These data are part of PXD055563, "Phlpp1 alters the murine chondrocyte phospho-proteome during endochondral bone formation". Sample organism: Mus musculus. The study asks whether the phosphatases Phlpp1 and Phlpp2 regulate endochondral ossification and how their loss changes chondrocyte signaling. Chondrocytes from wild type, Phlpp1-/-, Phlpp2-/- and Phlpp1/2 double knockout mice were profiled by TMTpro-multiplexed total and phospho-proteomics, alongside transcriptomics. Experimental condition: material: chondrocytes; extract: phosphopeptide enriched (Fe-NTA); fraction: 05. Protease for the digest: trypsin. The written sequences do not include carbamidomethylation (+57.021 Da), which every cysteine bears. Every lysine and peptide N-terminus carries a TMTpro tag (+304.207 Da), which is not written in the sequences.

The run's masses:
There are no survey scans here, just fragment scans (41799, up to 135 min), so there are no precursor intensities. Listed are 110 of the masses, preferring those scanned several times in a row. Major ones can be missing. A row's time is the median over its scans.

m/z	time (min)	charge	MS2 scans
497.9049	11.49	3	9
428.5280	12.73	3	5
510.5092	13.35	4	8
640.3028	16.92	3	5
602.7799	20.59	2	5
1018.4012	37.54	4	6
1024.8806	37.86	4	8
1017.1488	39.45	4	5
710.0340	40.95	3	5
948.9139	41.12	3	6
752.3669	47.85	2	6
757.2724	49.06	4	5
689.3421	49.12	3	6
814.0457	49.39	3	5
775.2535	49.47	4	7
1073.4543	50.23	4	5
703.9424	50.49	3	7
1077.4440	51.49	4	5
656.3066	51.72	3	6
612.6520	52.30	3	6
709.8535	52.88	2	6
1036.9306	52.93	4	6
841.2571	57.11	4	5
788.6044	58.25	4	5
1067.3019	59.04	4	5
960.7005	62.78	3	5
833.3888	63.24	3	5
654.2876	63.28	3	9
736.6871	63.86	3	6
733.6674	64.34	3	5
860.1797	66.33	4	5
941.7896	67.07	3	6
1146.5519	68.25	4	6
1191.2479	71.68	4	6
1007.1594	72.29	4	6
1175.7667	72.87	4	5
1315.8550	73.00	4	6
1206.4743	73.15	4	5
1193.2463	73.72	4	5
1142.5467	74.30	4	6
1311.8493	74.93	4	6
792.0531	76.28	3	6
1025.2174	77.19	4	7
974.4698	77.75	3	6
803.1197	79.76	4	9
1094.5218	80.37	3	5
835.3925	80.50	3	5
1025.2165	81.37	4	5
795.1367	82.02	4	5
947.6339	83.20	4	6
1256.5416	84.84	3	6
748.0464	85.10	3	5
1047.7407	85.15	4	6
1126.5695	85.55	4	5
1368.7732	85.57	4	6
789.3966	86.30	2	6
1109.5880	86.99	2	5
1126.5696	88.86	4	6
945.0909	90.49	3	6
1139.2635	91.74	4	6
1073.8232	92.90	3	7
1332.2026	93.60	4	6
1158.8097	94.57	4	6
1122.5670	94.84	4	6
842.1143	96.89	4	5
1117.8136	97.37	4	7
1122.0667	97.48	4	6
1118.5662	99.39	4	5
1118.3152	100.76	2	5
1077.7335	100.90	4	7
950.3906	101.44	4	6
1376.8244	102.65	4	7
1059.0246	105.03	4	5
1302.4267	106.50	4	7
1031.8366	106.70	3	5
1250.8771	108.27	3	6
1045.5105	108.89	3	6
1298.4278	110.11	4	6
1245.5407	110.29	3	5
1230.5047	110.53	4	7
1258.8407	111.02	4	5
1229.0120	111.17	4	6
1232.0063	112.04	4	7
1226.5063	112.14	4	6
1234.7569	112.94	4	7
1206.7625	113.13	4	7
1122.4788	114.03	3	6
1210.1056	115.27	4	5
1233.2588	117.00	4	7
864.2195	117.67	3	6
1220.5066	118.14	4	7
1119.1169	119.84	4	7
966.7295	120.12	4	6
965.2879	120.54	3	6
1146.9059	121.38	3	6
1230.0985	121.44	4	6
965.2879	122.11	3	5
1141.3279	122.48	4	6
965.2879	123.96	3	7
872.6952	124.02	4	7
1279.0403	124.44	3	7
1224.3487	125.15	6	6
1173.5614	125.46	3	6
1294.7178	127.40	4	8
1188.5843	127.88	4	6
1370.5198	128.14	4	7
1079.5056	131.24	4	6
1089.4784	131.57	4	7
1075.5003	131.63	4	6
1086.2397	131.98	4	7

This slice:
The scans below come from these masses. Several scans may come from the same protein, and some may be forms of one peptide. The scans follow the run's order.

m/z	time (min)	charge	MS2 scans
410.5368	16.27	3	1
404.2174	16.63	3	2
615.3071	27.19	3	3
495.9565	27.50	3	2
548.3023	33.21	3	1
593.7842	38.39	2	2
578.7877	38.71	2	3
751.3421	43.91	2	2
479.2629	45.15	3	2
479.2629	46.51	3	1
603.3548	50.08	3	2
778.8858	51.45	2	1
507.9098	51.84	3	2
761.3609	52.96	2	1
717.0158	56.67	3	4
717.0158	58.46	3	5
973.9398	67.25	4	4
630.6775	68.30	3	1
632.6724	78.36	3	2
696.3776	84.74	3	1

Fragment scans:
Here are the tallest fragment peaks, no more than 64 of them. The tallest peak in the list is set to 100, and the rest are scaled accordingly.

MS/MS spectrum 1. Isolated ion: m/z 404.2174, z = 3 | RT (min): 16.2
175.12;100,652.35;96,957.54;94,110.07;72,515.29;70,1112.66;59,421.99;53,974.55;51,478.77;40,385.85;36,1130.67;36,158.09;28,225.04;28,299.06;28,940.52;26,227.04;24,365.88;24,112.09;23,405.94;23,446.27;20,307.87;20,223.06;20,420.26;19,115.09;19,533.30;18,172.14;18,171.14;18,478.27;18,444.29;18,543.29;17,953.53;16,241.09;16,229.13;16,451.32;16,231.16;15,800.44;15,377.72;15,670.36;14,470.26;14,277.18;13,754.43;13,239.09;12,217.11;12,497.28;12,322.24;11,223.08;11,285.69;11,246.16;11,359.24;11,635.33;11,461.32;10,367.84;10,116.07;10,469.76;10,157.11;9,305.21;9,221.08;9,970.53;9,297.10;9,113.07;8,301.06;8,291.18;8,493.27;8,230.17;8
ID: RHS[+79.9663]SLAR (strong)
From: High affinity cAMP-specific and IBMX-insensitive 3',5'-cyclic phosphodiesterase 8A (Pde8a, O88502)
Fragment assignments: 110.07 -> immonium H, 112.09 -> immonium R-NH3, 157.11 -> y1-H2O, 158.09 -> y1-NH3, 175.12 -> y1, 229.13 -> y2-NH3, 231.16 -> b1^2+, 246.16 -> y2, 291.18 -> b2-NH3^2+, 305.21 -> intact tag, 359.24 -> y3, 377.72 -> b4-H3PO4^2+, 446.27 -> y4, 461.32 -> b1, 515.29 -> y5-H3PO4, 652.35 -> y6-H3PO4, 754.43 -> b4-H3PO4

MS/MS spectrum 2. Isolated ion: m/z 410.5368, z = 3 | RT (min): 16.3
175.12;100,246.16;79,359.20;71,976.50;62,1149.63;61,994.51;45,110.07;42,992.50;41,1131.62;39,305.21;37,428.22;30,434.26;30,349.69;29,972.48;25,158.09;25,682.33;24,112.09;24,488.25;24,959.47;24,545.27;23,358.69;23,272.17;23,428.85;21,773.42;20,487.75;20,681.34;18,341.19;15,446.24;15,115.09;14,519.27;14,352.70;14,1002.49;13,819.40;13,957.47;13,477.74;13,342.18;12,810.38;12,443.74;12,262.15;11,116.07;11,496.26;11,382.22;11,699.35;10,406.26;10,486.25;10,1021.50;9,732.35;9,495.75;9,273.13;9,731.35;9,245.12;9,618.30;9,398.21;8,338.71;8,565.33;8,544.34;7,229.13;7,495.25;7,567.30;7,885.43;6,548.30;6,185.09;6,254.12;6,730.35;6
ID: ENRS[+79.9663]PSR (very strong)
From: Serine/threonine-protein kinase PRP4 homolog (Prp4k, Q61136)
Fragment assignments: 112.09 -> immonium R-NH3, 158.09 -> y1-NH3, 175.12 -> y1, 245.12 -> y2-NH3, 262.15 -> y2, 305.21 -> intact tag, 341.19 -> y3-H2O, 342.18 -> y3-NH3, 349.69 -> y6-H3PO4^2+, 352.70 -> b3^2+, 359.20 -> y3, 406.26 -> a1, 428.22 -> y4-H3PO4, 434.26 -> b1, 548.30 -> b2, 773.42 -> b4-H3PO4

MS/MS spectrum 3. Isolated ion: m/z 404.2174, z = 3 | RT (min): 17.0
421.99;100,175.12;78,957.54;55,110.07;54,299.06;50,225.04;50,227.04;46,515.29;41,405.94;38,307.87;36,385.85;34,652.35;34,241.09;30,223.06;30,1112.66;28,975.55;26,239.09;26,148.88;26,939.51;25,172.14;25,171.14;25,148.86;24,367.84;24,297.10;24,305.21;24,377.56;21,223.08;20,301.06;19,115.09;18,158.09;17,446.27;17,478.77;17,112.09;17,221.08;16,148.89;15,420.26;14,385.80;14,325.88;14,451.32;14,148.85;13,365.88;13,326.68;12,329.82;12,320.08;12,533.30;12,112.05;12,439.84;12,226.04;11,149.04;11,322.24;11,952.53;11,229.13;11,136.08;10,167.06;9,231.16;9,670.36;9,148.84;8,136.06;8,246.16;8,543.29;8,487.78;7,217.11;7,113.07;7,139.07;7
The same precursor as scan 1. Shared peaks include scan 1's b1^2+, y1, y2 and y4.
ID: RHS[+79.9663]SLAR (very strong)
From: High affinity cAMP-specific and IBMX-insensitive 3',5'-cyclic phosphodiesterase 8A (Pde8a, O88502)
Fragment assignments: 110.07 -> immonium H, 112.09 -> immonium R-NH3, 158.09 -> y1-NH3, 175.12 -> y1, 229.13 -> y2-NH3, 231.16 -> b1^2+, 246.16 -> y2, 305.21 -> intact tag, 326.68 -> y6-H3PO4^2+, 446.27 -> y4, 515.29 -> y5-H3PO4, 652.35 -> y6-H3PO4

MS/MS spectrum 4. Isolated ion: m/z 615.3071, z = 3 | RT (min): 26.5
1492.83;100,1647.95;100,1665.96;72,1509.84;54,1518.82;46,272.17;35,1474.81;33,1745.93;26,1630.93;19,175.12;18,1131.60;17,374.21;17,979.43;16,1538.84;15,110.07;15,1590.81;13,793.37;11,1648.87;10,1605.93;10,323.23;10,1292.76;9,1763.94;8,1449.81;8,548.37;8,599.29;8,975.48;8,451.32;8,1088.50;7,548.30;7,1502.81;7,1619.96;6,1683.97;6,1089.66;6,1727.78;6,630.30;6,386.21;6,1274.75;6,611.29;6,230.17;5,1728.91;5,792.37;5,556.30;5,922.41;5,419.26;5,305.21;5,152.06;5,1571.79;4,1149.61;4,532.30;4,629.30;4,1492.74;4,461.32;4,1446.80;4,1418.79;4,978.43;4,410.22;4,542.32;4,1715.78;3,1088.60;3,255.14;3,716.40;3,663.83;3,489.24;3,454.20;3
ID: RS[+79.9663]KS[+79.9663]QDQAR (strong)
From: Serine/threonine-protein kinase PRP4 homolog (Prp4k, Q61136)
Fragment assignments: 175.12 -> y1, 305.21 -> intact tag, 374.21 -> y3, 461.32 -> b1, 489.24 -> y4, 599.29 -> y5-H2O, 611.29 -> b2-NH3, 1571.79 -> b8-H3PO4

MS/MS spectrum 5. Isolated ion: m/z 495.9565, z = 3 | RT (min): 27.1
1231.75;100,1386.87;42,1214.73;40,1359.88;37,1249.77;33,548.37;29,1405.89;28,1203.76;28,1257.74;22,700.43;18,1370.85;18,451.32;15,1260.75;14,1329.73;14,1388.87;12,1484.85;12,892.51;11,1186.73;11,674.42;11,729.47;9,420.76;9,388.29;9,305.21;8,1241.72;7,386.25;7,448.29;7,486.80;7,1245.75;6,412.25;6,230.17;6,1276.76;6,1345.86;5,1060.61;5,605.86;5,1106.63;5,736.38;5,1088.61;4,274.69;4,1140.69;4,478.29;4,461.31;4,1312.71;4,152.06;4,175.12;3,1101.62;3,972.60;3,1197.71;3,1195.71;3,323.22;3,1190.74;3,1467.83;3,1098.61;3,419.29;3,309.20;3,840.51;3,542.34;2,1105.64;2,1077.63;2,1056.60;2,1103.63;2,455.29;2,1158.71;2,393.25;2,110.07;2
ID: RPGRS[+79.9663]PK (strong)
From: Serine/threonine-protein kinase PRP4 homolog (Prp4k, Q61136)
Fragment assignments: 274.69 -> y2^2+, 305.21 -> intact tag, 309.20 -> y3-H3PO4^2+, 386.25 -> b4^2+, 420.76 -> b5-H3PO4^2+, 451.32 -> y1, 461.31 -> b1, 548.37 -> y2, 840.51 -> b5-H3PO4

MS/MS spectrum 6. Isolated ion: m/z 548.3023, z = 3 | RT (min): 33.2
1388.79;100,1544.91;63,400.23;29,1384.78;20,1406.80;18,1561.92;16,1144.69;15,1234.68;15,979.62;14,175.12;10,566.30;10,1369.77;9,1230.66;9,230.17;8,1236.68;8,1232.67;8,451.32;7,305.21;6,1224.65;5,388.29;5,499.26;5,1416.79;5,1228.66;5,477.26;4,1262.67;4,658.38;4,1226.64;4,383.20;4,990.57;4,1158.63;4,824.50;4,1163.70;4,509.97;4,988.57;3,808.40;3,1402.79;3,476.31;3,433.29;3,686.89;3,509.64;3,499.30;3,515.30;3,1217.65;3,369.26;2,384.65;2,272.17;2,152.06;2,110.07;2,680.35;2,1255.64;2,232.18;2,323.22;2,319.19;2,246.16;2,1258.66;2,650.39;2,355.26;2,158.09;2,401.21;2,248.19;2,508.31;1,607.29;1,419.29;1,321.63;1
ID: KQNPS[+79.9663]PGAR (very strong)
From: Junctophilin-1 (Jph1, Q9ET80)
Fragment assignments: 158.09 -> y1-NH3, 175.12 -> y1, 246.16 -> y2, 305.21 -> intact tag, 369.26 -> b1^2+, 383.20 -> y4-NH3, 400.23 -> y4, 433.29 -> b2^2+, 566.30 -> y6-H3PO4, 650.39 -> b7-H3PO4^2+, 680.35 -> y7-H3PO4, 808.40 -> y8-H3PO4, 979.62 -> b3, 1226.64 -> b5-NH3

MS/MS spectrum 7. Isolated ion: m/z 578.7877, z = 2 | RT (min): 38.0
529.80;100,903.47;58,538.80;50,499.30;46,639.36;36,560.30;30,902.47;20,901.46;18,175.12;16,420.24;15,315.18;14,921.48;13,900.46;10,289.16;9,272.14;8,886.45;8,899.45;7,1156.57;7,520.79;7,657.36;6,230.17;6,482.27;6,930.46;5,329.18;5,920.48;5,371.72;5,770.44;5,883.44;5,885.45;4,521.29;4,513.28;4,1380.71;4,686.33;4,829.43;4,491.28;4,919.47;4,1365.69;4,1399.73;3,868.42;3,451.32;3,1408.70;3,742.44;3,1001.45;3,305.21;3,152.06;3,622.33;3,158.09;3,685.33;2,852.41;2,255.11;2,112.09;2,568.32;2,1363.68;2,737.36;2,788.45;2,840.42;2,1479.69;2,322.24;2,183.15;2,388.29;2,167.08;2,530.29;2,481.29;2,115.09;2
ID: DAS[+79.9663]PINR (very strong)
From: Serine/threonine-protein kinase PRP4 homolog (Prp4k, Q61136)
Fragment assignments: 112.09 -> immonium R-NH3, 158.09 -> y1-NH3, 175.12 -> y1, 272.14 -> y2-NH3, 289.16 -> y2, 305.21 -> intact tag, 420.24 -> b1, 481.29 -> y4-H2O, 482.27 -> y4-NH3, 491.28 -> b2, 499.30 -> y4, 529.80 -> precursor-H3PO4^2+, 560.30 -> b3-H3PO4, 568.32 -> y5-H3PO4, 639.36 -> y6-H3PO4, 770.44 -> b5-H3PO4, 840.42 -> a5, 868.42 -> b5, 1156.57 -> precursor

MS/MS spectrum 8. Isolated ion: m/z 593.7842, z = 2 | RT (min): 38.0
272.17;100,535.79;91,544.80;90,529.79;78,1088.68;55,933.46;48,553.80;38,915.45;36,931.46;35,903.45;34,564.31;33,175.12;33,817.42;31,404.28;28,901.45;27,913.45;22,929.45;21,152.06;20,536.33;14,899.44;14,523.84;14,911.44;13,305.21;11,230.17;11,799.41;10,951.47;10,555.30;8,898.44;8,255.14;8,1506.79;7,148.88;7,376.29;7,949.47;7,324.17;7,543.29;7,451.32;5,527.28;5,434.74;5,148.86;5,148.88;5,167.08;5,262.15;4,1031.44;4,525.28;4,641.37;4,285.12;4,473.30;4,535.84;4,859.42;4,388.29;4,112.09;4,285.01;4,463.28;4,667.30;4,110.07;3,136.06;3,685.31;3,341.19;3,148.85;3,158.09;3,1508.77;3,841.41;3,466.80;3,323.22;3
ID: VCPSS[+79.9663]PR (strong)
From: SAC3 domain containing 1 (Sac3d1, G5E8Q7)
Fragment assignments: 112.09 -> immonium R-NH3, 158.09 -> y1-NH3, 175.12 -> y1, 255.14 -> y2-NH3, 272.17 -> y2, 305.21 -> intact tag, 341.19 -> y3-H3PO4, 376.29 -> a1, 404.28 -> b1, 525.28 -> y5-H3PO4, 544.80 -> precursor-H3PO4^2+, 564.31 -> b2, 685.31 -> y6-H3PO4, 817.42 -> b5-H3PO4

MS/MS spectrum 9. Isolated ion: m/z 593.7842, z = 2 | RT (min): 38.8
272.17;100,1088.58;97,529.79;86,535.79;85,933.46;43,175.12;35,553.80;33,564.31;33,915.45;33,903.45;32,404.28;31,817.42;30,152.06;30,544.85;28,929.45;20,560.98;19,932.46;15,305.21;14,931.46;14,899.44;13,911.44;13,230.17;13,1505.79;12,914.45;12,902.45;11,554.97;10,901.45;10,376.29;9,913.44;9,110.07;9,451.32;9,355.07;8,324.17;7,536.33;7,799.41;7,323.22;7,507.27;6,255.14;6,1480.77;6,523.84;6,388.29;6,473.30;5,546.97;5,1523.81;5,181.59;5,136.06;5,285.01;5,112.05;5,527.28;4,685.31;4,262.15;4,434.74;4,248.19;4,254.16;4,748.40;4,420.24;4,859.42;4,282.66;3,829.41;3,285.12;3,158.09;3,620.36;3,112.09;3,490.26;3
The same precursor as scan 8. The peaks in common include that scan's b1, b2, y1 and y2.
ID: VCPSS[+79.9663]PR (very strong)
From: SAC3 domain containing 1 (Sac3d1, G5E8Q7)
Fragment assignments: 112.09 -> immonium R-NH3, 158.09 -> y1-NH3, 175.12 -> y1, 254.16 -> y2-H2O, 255.14 -> y2-NH3, 272.17 -> y2, 305.21 -> intact tag, 376.29 -> a1, 404.28 -> b1, 564.31 -> b2, 685.31 -> y6-H3PO4, 748.40 -> b4, 817.42 -> b5-H3PO4

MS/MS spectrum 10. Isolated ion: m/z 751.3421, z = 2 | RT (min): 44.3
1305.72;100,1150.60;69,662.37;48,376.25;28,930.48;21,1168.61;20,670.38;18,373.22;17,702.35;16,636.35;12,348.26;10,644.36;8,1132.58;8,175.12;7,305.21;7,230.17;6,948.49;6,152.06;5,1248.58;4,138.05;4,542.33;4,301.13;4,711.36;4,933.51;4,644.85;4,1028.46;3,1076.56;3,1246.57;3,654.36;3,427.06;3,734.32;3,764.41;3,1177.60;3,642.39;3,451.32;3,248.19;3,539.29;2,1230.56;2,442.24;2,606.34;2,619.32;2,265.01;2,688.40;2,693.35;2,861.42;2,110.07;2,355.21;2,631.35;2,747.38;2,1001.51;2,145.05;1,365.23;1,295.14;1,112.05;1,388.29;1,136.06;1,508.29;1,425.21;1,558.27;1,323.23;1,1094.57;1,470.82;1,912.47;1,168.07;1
ID: APS[+79.9663]QPPS[+79.9663]PTR (very strong)
From: Gem-associated protein 5 (Gemin5, E9PUU4)
Fragment assignments: 175.12 -> y1, 305.21 -> intact tag, 348.26 -> a1, 355.21 -> y3-H2O, 373.22 -> y3, 376.25 -> b1, 442.24 -> y4-H3PO4, 539.29 -> y5-H3PO4, 542.33 -> b3-H3PO4, 636.35 -> y6-H3PO4, 670.38 -> b4-H3PO4, 702.35 -> precursor-H3PO4^2+, 734.32 -> y6, 764.41 -> y7-H3PO4, 1028.46 -> y9-H3PO4

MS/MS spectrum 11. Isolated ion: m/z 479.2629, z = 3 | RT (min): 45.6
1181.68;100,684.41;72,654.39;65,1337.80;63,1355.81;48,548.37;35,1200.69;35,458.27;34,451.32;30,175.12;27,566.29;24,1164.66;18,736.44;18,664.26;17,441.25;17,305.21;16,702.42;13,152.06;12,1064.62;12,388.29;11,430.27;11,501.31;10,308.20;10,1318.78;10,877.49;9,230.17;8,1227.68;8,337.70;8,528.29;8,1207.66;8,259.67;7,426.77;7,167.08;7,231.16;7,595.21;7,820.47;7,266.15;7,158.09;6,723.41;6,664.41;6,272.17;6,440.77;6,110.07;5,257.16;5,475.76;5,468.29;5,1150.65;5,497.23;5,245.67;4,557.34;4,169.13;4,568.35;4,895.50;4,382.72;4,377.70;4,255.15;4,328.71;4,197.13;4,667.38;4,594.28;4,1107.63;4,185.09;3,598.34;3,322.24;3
ID: RGPS[+79.9663]PVPSVR (very strong)
From: Transmembrane protein 200B (Tmem200b, D3Z0P8)
Fragment assignments: 158.09 -> y1-NH3, 175.12 -> y1, 231.16 -> b1^2+, 257.16 -> y2-NH3, 259.67 -> b2^2+, 305.21 -> intact tag, 308.20 -> b3^2+, 440.77 -> b6-H3PO4^2+, 441.25 -> y4-NH3, 458.27 -> y4, 501.31 -> b2-NH3, 557.34 -> y5, 654.39 -> y6, 684.41 -> b4-H3PO4, 723.41 -> y7-H3PO4, 820.47 -> y8-H3PO4, 877.49 -> y9-H3PO4, 1064.62 -> b8-H3PO4

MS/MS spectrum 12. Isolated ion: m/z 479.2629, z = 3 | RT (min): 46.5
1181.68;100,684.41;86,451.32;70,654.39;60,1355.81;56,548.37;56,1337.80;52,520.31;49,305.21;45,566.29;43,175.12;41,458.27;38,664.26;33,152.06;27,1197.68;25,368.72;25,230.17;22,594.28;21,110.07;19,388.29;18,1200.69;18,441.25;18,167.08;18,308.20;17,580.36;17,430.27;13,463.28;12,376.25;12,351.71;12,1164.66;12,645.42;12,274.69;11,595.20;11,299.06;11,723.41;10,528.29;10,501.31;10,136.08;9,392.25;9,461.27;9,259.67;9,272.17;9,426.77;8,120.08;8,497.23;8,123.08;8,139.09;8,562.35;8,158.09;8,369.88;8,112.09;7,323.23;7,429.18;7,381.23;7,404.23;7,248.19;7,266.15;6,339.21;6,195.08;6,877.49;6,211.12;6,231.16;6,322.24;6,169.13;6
Same precursor as scan 11. The peaks in common include scan 11's b1^2+, b2^2+, b3^2+, y1, y4 and y6.
ID: RGPS[+79.9663]PVPSVR (very strong)
From: Transmembrane protein 200B (Tmem200b, D3Z0P8)
Fragment assignments: 112.09 -> immonium R-NH3, 158.09 -> y1-NH3, 175.12 -> y1, 231.16 -> b1^2+, 259.67 -> b2^2+, 305.21 -> intact tag, 308.20 -> b3^2+, 441.25 -> y4-NH3, 458.27 -> y4, 501.31 -> b2-NH3, 654.39 -> y6, 684.41 -> b4-H3PO4, 723.41 -> y7-H3PO4, 877.49 -> y9-H3PO4

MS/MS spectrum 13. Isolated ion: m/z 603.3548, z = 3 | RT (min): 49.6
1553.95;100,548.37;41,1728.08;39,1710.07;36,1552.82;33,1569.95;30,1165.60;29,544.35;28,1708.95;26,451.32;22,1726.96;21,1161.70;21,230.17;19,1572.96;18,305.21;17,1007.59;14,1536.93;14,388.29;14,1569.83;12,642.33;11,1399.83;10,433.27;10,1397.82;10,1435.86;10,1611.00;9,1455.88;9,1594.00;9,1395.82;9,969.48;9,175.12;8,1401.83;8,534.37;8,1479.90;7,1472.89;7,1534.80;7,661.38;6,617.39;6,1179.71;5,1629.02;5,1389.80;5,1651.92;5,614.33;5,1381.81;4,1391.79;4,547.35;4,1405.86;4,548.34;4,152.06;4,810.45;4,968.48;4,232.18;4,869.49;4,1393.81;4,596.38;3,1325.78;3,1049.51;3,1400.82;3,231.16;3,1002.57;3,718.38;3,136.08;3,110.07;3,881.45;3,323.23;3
ID: QVEKS[+79.9663]PK (strong)
From: AT-rich interactive domain-containing protein 4A (Arid4a, F8VPQ2)
Fragment assignments: 305.21 -> intact tag, 433.27 -> b1, 451.32 -> y1, 547.35 -> b4^2+, 548.37 -> y2, 617.39 -> y3-H3PO4, 661.38 -> b3

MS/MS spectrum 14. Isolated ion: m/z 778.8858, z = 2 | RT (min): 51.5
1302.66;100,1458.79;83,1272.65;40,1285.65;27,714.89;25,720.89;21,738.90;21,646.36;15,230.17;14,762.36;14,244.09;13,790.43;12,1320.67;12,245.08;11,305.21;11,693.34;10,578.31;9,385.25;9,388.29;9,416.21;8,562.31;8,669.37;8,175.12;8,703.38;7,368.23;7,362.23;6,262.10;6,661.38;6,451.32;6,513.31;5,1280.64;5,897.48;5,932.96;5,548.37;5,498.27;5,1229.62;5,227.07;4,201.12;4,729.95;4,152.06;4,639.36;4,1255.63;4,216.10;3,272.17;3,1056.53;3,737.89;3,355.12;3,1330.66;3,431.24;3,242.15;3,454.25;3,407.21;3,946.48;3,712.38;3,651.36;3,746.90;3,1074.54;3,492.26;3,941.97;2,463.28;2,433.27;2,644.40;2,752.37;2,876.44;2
ID: GAEVESS[+79.9663]QPLR (weak) or GAEVES[+79.9663]SQPLR (very weak)
From: Cation-independent mannose-6-phosphate receptor (Igf2r, Q07113)
Fragment assignments, taking the likeliest candidate: 175.12 -> y1, 305.21 -> intact tag, 362.23 -> b1, 368.23 -> y3-NH3, 385.25 -> y3, 433.27 -> b2, 513.31 -> y4, 562.31 -> b3, 661.38 -> b4, 669.37 -> y6-H3PO4, 790.43 -> b5, 897.48 -> y8-H3PO4, 946.48 -> b7-H3PO4, 1074.54 -> b8-H3PO4

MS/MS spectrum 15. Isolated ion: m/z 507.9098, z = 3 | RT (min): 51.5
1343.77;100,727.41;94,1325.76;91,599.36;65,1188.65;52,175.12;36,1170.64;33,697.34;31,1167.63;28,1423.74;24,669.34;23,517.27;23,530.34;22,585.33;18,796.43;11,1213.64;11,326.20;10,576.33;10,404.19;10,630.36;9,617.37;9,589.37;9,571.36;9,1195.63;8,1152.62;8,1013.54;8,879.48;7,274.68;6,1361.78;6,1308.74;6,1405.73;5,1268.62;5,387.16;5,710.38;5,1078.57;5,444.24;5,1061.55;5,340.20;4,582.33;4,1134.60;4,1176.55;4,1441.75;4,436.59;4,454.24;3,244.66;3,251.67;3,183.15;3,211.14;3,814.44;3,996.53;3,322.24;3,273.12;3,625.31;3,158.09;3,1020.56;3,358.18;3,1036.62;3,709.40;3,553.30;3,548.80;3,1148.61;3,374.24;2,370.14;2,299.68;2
ID: S[+79.9663]RS[+79.9663]PLLNDR (very strong)
From: Serine/threonine-protein kinase PRP4 homolog (Prp4k, Q61136)
Fragment assignments: 158.09 -> y1-NH3, 175.12 -> y1, 273.12 -> y2-NH3, 387.16 -> y3-NH3, 404.19 -> y3, 454.24 -> b5-H3PO4^2+, 517.27 -> y4, 530.34 -> b2-H3PO4, 553.30 -> internal PLLND, 625.31 -> b8-H3PO4^2+, 630.36 -> y5, 697.34 -> b3-H3PO4, 709.40 -> y6-H2O, 710.38 -> y6-NH3, 727.41 -> y6, 796.43 -> y7-H3PO4, 1020.56 -> b6-H3PO4, 1134.60 -> b7-H3PO4

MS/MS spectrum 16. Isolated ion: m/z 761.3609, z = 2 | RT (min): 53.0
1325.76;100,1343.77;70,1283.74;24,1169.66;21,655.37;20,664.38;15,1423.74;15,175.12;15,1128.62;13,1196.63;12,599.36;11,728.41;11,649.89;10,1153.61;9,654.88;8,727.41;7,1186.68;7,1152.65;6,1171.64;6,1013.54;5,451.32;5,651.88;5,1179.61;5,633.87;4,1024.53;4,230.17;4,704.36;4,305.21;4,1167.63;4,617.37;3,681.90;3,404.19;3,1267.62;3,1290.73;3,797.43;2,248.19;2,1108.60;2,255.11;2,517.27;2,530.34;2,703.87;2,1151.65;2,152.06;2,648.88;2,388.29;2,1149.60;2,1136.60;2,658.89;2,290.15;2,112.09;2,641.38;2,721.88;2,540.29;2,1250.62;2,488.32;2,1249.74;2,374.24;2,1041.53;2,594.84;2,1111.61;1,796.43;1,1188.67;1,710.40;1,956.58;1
The same neutral mass as scan 15, at another charge. Shared peaks include scan 15's y1, y3, y4 and y6.
ID: S[+79.9663]RS[+79.9663]PLLNDR (strong)
From: Serine/threonine-protein kinase PRP4 homolog (Prp4k, Q61136)
Fragment assignments: 112.09 -> immonium R-NH3, 175.12 -> y1, 290.15 -> y2, 305.21 -> intact tag, 404.19 -> y3, 517.27 -> y4, 530.34 -> b2-H3PO4, 727.41 -> y6, 796.43 -> y7-H3PO4

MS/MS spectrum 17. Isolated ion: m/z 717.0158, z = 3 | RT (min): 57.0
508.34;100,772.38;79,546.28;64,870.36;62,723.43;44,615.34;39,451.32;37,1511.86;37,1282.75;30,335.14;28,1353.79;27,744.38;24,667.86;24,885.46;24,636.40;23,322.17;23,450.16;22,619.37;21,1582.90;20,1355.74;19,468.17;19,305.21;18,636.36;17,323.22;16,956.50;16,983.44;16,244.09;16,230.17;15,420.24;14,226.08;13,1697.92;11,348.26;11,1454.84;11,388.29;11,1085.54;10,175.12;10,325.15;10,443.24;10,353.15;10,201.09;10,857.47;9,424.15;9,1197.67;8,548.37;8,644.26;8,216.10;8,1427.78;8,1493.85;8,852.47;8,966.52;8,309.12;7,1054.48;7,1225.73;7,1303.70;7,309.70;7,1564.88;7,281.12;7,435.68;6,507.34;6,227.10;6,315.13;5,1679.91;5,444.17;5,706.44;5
ID: DGS[+79.9663]PELAENESQGK (very strong)
From: Zinc finger and BTB domain containing 10 (Zbtb10, E9Q8X5)
Fragment assignments: 201.09 -> internal AE, 216.10 -> internal SQ, 226.08 -> internal EN-H2O, 227.10 -> internal PE, 244.09 -> internal EN, 305.21 -> intact tag, 315.13 -> internal AEN, 420.24 -> b1, 444.17 -> internal AENE, 451.32 -> y1, 508.34 -> y2, 546.28 -> b3-H3PO4, 619.37 -> y3-NH3, 636.40 -> y3, 644.26 -> b3, 723.43 -> y4, 744.38 -> y11-H2O^2+, 772.38 -> b5-H3PO4, 852.47 -> y5, 870.36 -> b5, 885.46 -> b6-H3PO4, 956.50 -> b7-H3PO4, 966.52 -> y6, 983.44 -> b6, 1054.48 -> b7, 1085.54 -> b8-H3PO4

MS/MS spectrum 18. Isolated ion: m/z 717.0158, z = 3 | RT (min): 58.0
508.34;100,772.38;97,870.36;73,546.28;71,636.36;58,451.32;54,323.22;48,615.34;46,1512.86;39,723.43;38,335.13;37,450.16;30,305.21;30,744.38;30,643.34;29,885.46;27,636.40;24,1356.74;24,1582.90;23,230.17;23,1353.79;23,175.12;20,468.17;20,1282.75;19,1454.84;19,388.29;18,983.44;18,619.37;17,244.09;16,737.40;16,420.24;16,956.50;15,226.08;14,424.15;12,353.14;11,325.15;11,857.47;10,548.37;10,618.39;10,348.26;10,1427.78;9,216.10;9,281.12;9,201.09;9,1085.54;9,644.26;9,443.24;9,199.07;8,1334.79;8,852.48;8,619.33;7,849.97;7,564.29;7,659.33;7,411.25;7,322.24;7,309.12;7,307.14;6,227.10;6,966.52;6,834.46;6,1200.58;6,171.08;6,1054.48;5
The same precursor as scan 17. Recurring here: that scan's b6, b7, y1, y2, y3, y4, y5 and y6.
ID: DGS[+79.9663]PELAENESQGK (very strong)
From: Zinc finger and BTB domain containing 10 (Zbtb10, E9Q8X5)
Fragment assignments: 201.09 -> internal AE, 216.10 -> internal SQ, 226.08 -> internal EN-H2O, 227.10 -> internal PE, 244.09 -> internal EN, 305.21 -> intact tag, 420.24 -> b1, 451.32 -> y1, 508.34 -> y2, 546.28 -> b3-H3PO4, 618.39 -> y3-H2O, 619.37 -> y3-NH3, 636.40 -> y3, 643.34 -> b4-H3PO4, 644.26 -> b3, 723.43 -> y4, 744.38 -> y11-H2O^2+, 772.38 -> b5-H3PO4, 834.46 -> y5-H2O, 852.48 -> y5, 870.36 -> b5, 885.46 -> b6-H3PO4, 956.50 -> b7-H3PO4, 966.52 -> y6, 983.44 -> b6, 1054.48 -> b7, 1085.54 -> b8-H3PO4

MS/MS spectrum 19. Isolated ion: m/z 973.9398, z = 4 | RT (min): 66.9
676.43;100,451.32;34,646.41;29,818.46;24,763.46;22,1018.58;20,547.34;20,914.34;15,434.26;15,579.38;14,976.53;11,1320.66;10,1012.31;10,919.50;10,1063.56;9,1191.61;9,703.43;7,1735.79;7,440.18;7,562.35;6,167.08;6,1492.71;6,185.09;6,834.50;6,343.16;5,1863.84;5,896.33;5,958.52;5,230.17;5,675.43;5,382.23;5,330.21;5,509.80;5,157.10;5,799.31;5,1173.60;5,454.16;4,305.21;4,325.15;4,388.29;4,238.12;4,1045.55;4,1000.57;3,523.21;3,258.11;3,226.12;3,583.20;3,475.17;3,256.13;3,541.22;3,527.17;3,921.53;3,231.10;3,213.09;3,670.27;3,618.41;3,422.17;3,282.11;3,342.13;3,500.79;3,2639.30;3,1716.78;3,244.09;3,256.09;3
ID: ELVGDTGSQEGDNEQPS[+79.9663]GSETEEDPSASPQK (weak) or ELVGDTGSQEGDNEQPSGS[+79.9663]ETEEDPSASPQK (very weak) or ELVGDTGSQEGDNEQPSGSET[+79.9663]EEDPSASPQK (very weak)
From: Small integral membrane protein 13 (Smim13, E9Q942)
Fragment assignments, taking the likeliest candidate: 157.10 -> internal VG, 167.08 -> internal PS-H2O, 185.09 -> internal PS, 213.09 -> internal DP, 226.12 -> internal QP, 231.10 -> internal ET, 238.12 -> internal PSA-H2O, 244.09 -> internal NE, 256.13 -> internal PSA, 258.11 -> internal QE, 305.21 -> intact tag, 330.21 -> y3-NH3^2+, 342.13 -> internal EDP, 343.16 -> internal PSAS, 382.23 -> y4^2+, 434.26 -> b1, 451.32 -> y1, 475.17 -> internal TEED, 500.79 -> y7-H2O^2+, 509.80 -> y7^2+, 547.34 -> b2, 562.35 -> y2-NH3, 579.38 -> y2, 618.41 -> a3, 646.41 -> b3, 676.43 -> y3, 703.43 -> b4, 763.46 -> y4, 818.46 -> b5, 834.50 -> y5, 919.50 -> b6, 921.53 -> y6, 958.52 -> b7-H2O, 976.53 -> b7, 1000.57 -> y7-H2O, 1018.58 -> y7, 1045.55 -> b8-H2O, 1063.56 -> b8, 1173.60 -> b9-H2O, 1191.61 -> b9, 1320.66 -> b10, 1492.71 -> b12, 1735.79 -> b14, 1863.84 -> b15

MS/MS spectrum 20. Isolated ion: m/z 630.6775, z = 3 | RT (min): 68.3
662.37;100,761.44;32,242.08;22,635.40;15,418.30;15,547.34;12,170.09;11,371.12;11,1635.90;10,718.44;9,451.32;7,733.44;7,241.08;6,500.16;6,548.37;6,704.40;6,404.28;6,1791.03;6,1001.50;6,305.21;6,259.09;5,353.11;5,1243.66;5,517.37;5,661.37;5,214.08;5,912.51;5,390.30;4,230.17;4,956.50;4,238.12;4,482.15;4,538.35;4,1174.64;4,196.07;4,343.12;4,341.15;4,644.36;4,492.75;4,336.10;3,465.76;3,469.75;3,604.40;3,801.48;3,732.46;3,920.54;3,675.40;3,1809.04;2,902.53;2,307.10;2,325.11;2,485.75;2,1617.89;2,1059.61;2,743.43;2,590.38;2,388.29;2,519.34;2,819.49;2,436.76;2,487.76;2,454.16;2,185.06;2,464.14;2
ID: VLSQSTPGT[+79.9663]PSK (strong)
From: Protein lin-54 homolog (Lin54, Q571G4)
Fragment assignments: 305.21 -> intact tag, 404.28 -> b1, 436.76 -> y6-H3PO4^2+, 451.32 -> y1, 485.75 -> y6^2+, 517.37 -> b2, 538.35 -> y2, 604.40 -> b3, 635.40 -> y3, 718.44 -> y4-H3PO4, 732.46 -> b4, 801.48 -> b5-H2O, 819.49 -> b5, 902.53 -> b6-H2O, 920.54 -> b6

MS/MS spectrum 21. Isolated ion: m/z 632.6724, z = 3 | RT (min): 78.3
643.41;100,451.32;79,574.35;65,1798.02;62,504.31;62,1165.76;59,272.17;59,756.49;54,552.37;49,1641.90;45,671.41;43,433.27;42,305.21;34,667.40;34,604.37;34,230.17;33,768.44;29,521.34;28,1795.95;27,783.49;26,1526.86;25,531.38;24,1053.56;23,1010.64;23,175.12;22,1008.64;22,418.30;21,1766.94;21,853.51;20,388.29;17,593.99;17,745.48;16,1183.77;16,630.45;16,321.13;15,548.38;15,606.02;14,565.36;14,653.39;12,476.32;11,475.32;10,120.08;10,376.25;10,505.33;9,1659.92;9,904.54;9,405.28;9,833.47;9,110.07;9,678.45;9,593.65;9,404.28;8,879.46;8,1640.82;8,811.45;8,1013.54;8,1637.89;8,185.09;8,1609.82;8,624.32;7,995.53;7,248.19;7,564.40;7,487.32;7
ID: LLVDNQGLSGRS[+79.9663]PR (strong)
From: SAM and SH3 domain-containing protein 1 (Sash1, P59808)
Fragment assignments: 175.12 -> y1, 272.17 -> y2, 305.21 -> intact tag, 418.30 -> b1, 531.38 -> b2, 630.45 -> b3, 745.48 -> b4, 811.45 -> y8-H3PO4, 1053.56 -> y10-H3PO4, 1526.86 -> b12-H3PO4

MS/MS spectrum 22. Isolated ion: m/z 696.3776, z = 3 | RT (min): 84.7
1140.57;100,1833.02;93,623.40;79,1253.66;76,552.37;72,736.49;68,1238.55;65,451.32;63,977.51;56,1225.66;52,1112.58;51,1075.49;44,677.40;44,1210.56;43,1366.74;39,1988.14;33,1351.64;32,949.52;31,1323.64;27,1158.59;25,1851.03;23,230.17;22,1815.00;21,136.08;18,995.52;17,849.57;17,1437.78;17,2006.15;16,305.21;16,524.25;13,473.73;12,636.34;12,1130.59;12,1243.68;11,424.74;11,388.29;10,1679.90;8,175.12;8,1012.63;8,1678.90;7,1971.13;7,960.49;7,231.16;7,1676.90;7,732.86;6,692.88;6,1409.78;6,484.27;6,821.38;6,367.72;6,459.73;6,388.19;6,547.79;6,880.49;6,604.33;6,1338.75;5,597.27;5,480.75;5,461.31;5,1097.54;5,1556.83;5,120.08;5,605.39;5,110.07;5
ID: RFS[+79.9663]GNEYILATK (very strong)
From: High affinity cAMP-specific and IBMX-insensitive 3',5'-cyclic phosphodiesterase 8A (Pde8a, O88502)
Fragment assignments: 120.08 -> immonium F, 136.08 -> immonium Y, 231.16 -> b1^2+, 305.21 -> intact tag, 367.72 -> b4-H3PO4^2+, 388.19 -> b3^2+, 424.74 -> b5-H3PO4^2+, 451.32 -> y1, 461.31 -> b1, 473.73 -> b5^2+, 552.37 -> y2, 605.39 -> y3-H2O, 623.40 -> y3, 677.40 -> b3-H3PO4, 732.86 -> b9^2+, 736.49 -> y4, 849.57 -> y5, 977.51 -> b6-H3PO4, 1012.63 -> y6, 1075.49 -> b6, 1140.57 -> b7-H3PO4, 1210.56 -> a7, 1238.55 -> b7, 1253.66 -> b8-H3PO4, 1323.64 -> a8, 1351.64 -> b8, 1366.74 -> b9-H3PO4, 1437.78 -> b10-H3PO4

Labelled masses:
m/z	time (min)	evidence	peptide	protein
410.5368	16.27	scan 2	ENRS[+79.9663]PSR	Prp4k
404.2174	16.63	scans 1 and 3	RHS[+79.9663]SLAR	Pde8a
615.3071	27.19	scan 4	RS[+79.9663]KS[+79.9663]QDQAR	Prp4k
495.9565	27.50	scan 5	RPGRS[+79.9663]PK	Prp4k
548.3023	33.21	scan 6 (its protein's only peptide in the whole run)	KQNPS[+79.9663]PGAR	Jph1 (rests on one peptide)
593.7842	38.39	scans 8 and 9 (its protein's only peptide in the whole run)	VCPSS[+79.9663]PR	Sac3d1 (rests on one peptide)
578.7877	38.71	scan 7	DAS[+79.9663]PINR	Prp4k
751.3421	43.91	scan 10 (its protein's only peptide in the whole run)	APS[+79.9663]QPPS[+79.9663]PTR	Gemin5 (rests on one peptide)
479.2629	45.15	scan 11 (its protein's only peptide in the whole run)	RGPS[+79.9663]PVPSVR	Tmem200b (rests on one peptide)
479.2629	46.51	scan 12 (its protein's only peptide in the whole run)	RGPS[+79.9663]PVPSVR	Tmem200b (rests on one peptide)
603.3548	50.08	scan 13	QVEKS[+79.9663]PK	Arid4a
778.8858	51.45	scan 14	GAEVESS[+79.9663]QPLR (site uncertain)	Igf2r
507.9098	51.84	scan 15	S[+79.9663]RS[+79.9663]PLLNDR	Prp4k
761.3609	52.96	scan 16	S[+79.9663]RS[+79.9663]PLLNDR	Prp4k
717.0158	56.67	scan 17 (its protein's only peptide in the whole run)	DGS[+79.9663]PELAENESQGK	Zbtb10 (rests on one peptide)
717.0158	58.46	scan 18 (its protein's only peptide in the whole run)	DGS[+79.9663]PELAENESQGK	Zbtb10 (rests on one peptide)
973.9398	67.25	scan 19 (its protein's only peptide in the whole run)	ELVGDTGSQEGDNEQPS[+79.9663]GSETEEDPSASPQK (site uncertain)	Smim13 (rests on one peptide)
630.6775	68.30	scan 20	VLSQSTPGT[+79.9663]PSK	Lin54
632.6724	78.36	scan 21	LLVDNQGLSGRS[+79.9663]PR	Sash1
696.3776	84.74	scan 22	RFS[+79.9663]GNEYILATK	Pde8a

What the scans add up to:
- Scans 1, 3 and 22: 2 peptides of High affinity cAMP-specific and IBMX-insensitive 3',5'-cyclic phosphodiesterase 8A (Pde8a, O88502). These scans cover residues 373-379 and 450-461 of its 823 residues.
- Scans 2, 4, 5, 7, 15 and 16: 5 peptides of Serine/threonine-protein kinase PRP4 homolog (Prp4k, Q61136). These scans cover residues 230-238, 338-351, 366-374 and 429-435 of its 1007 residues.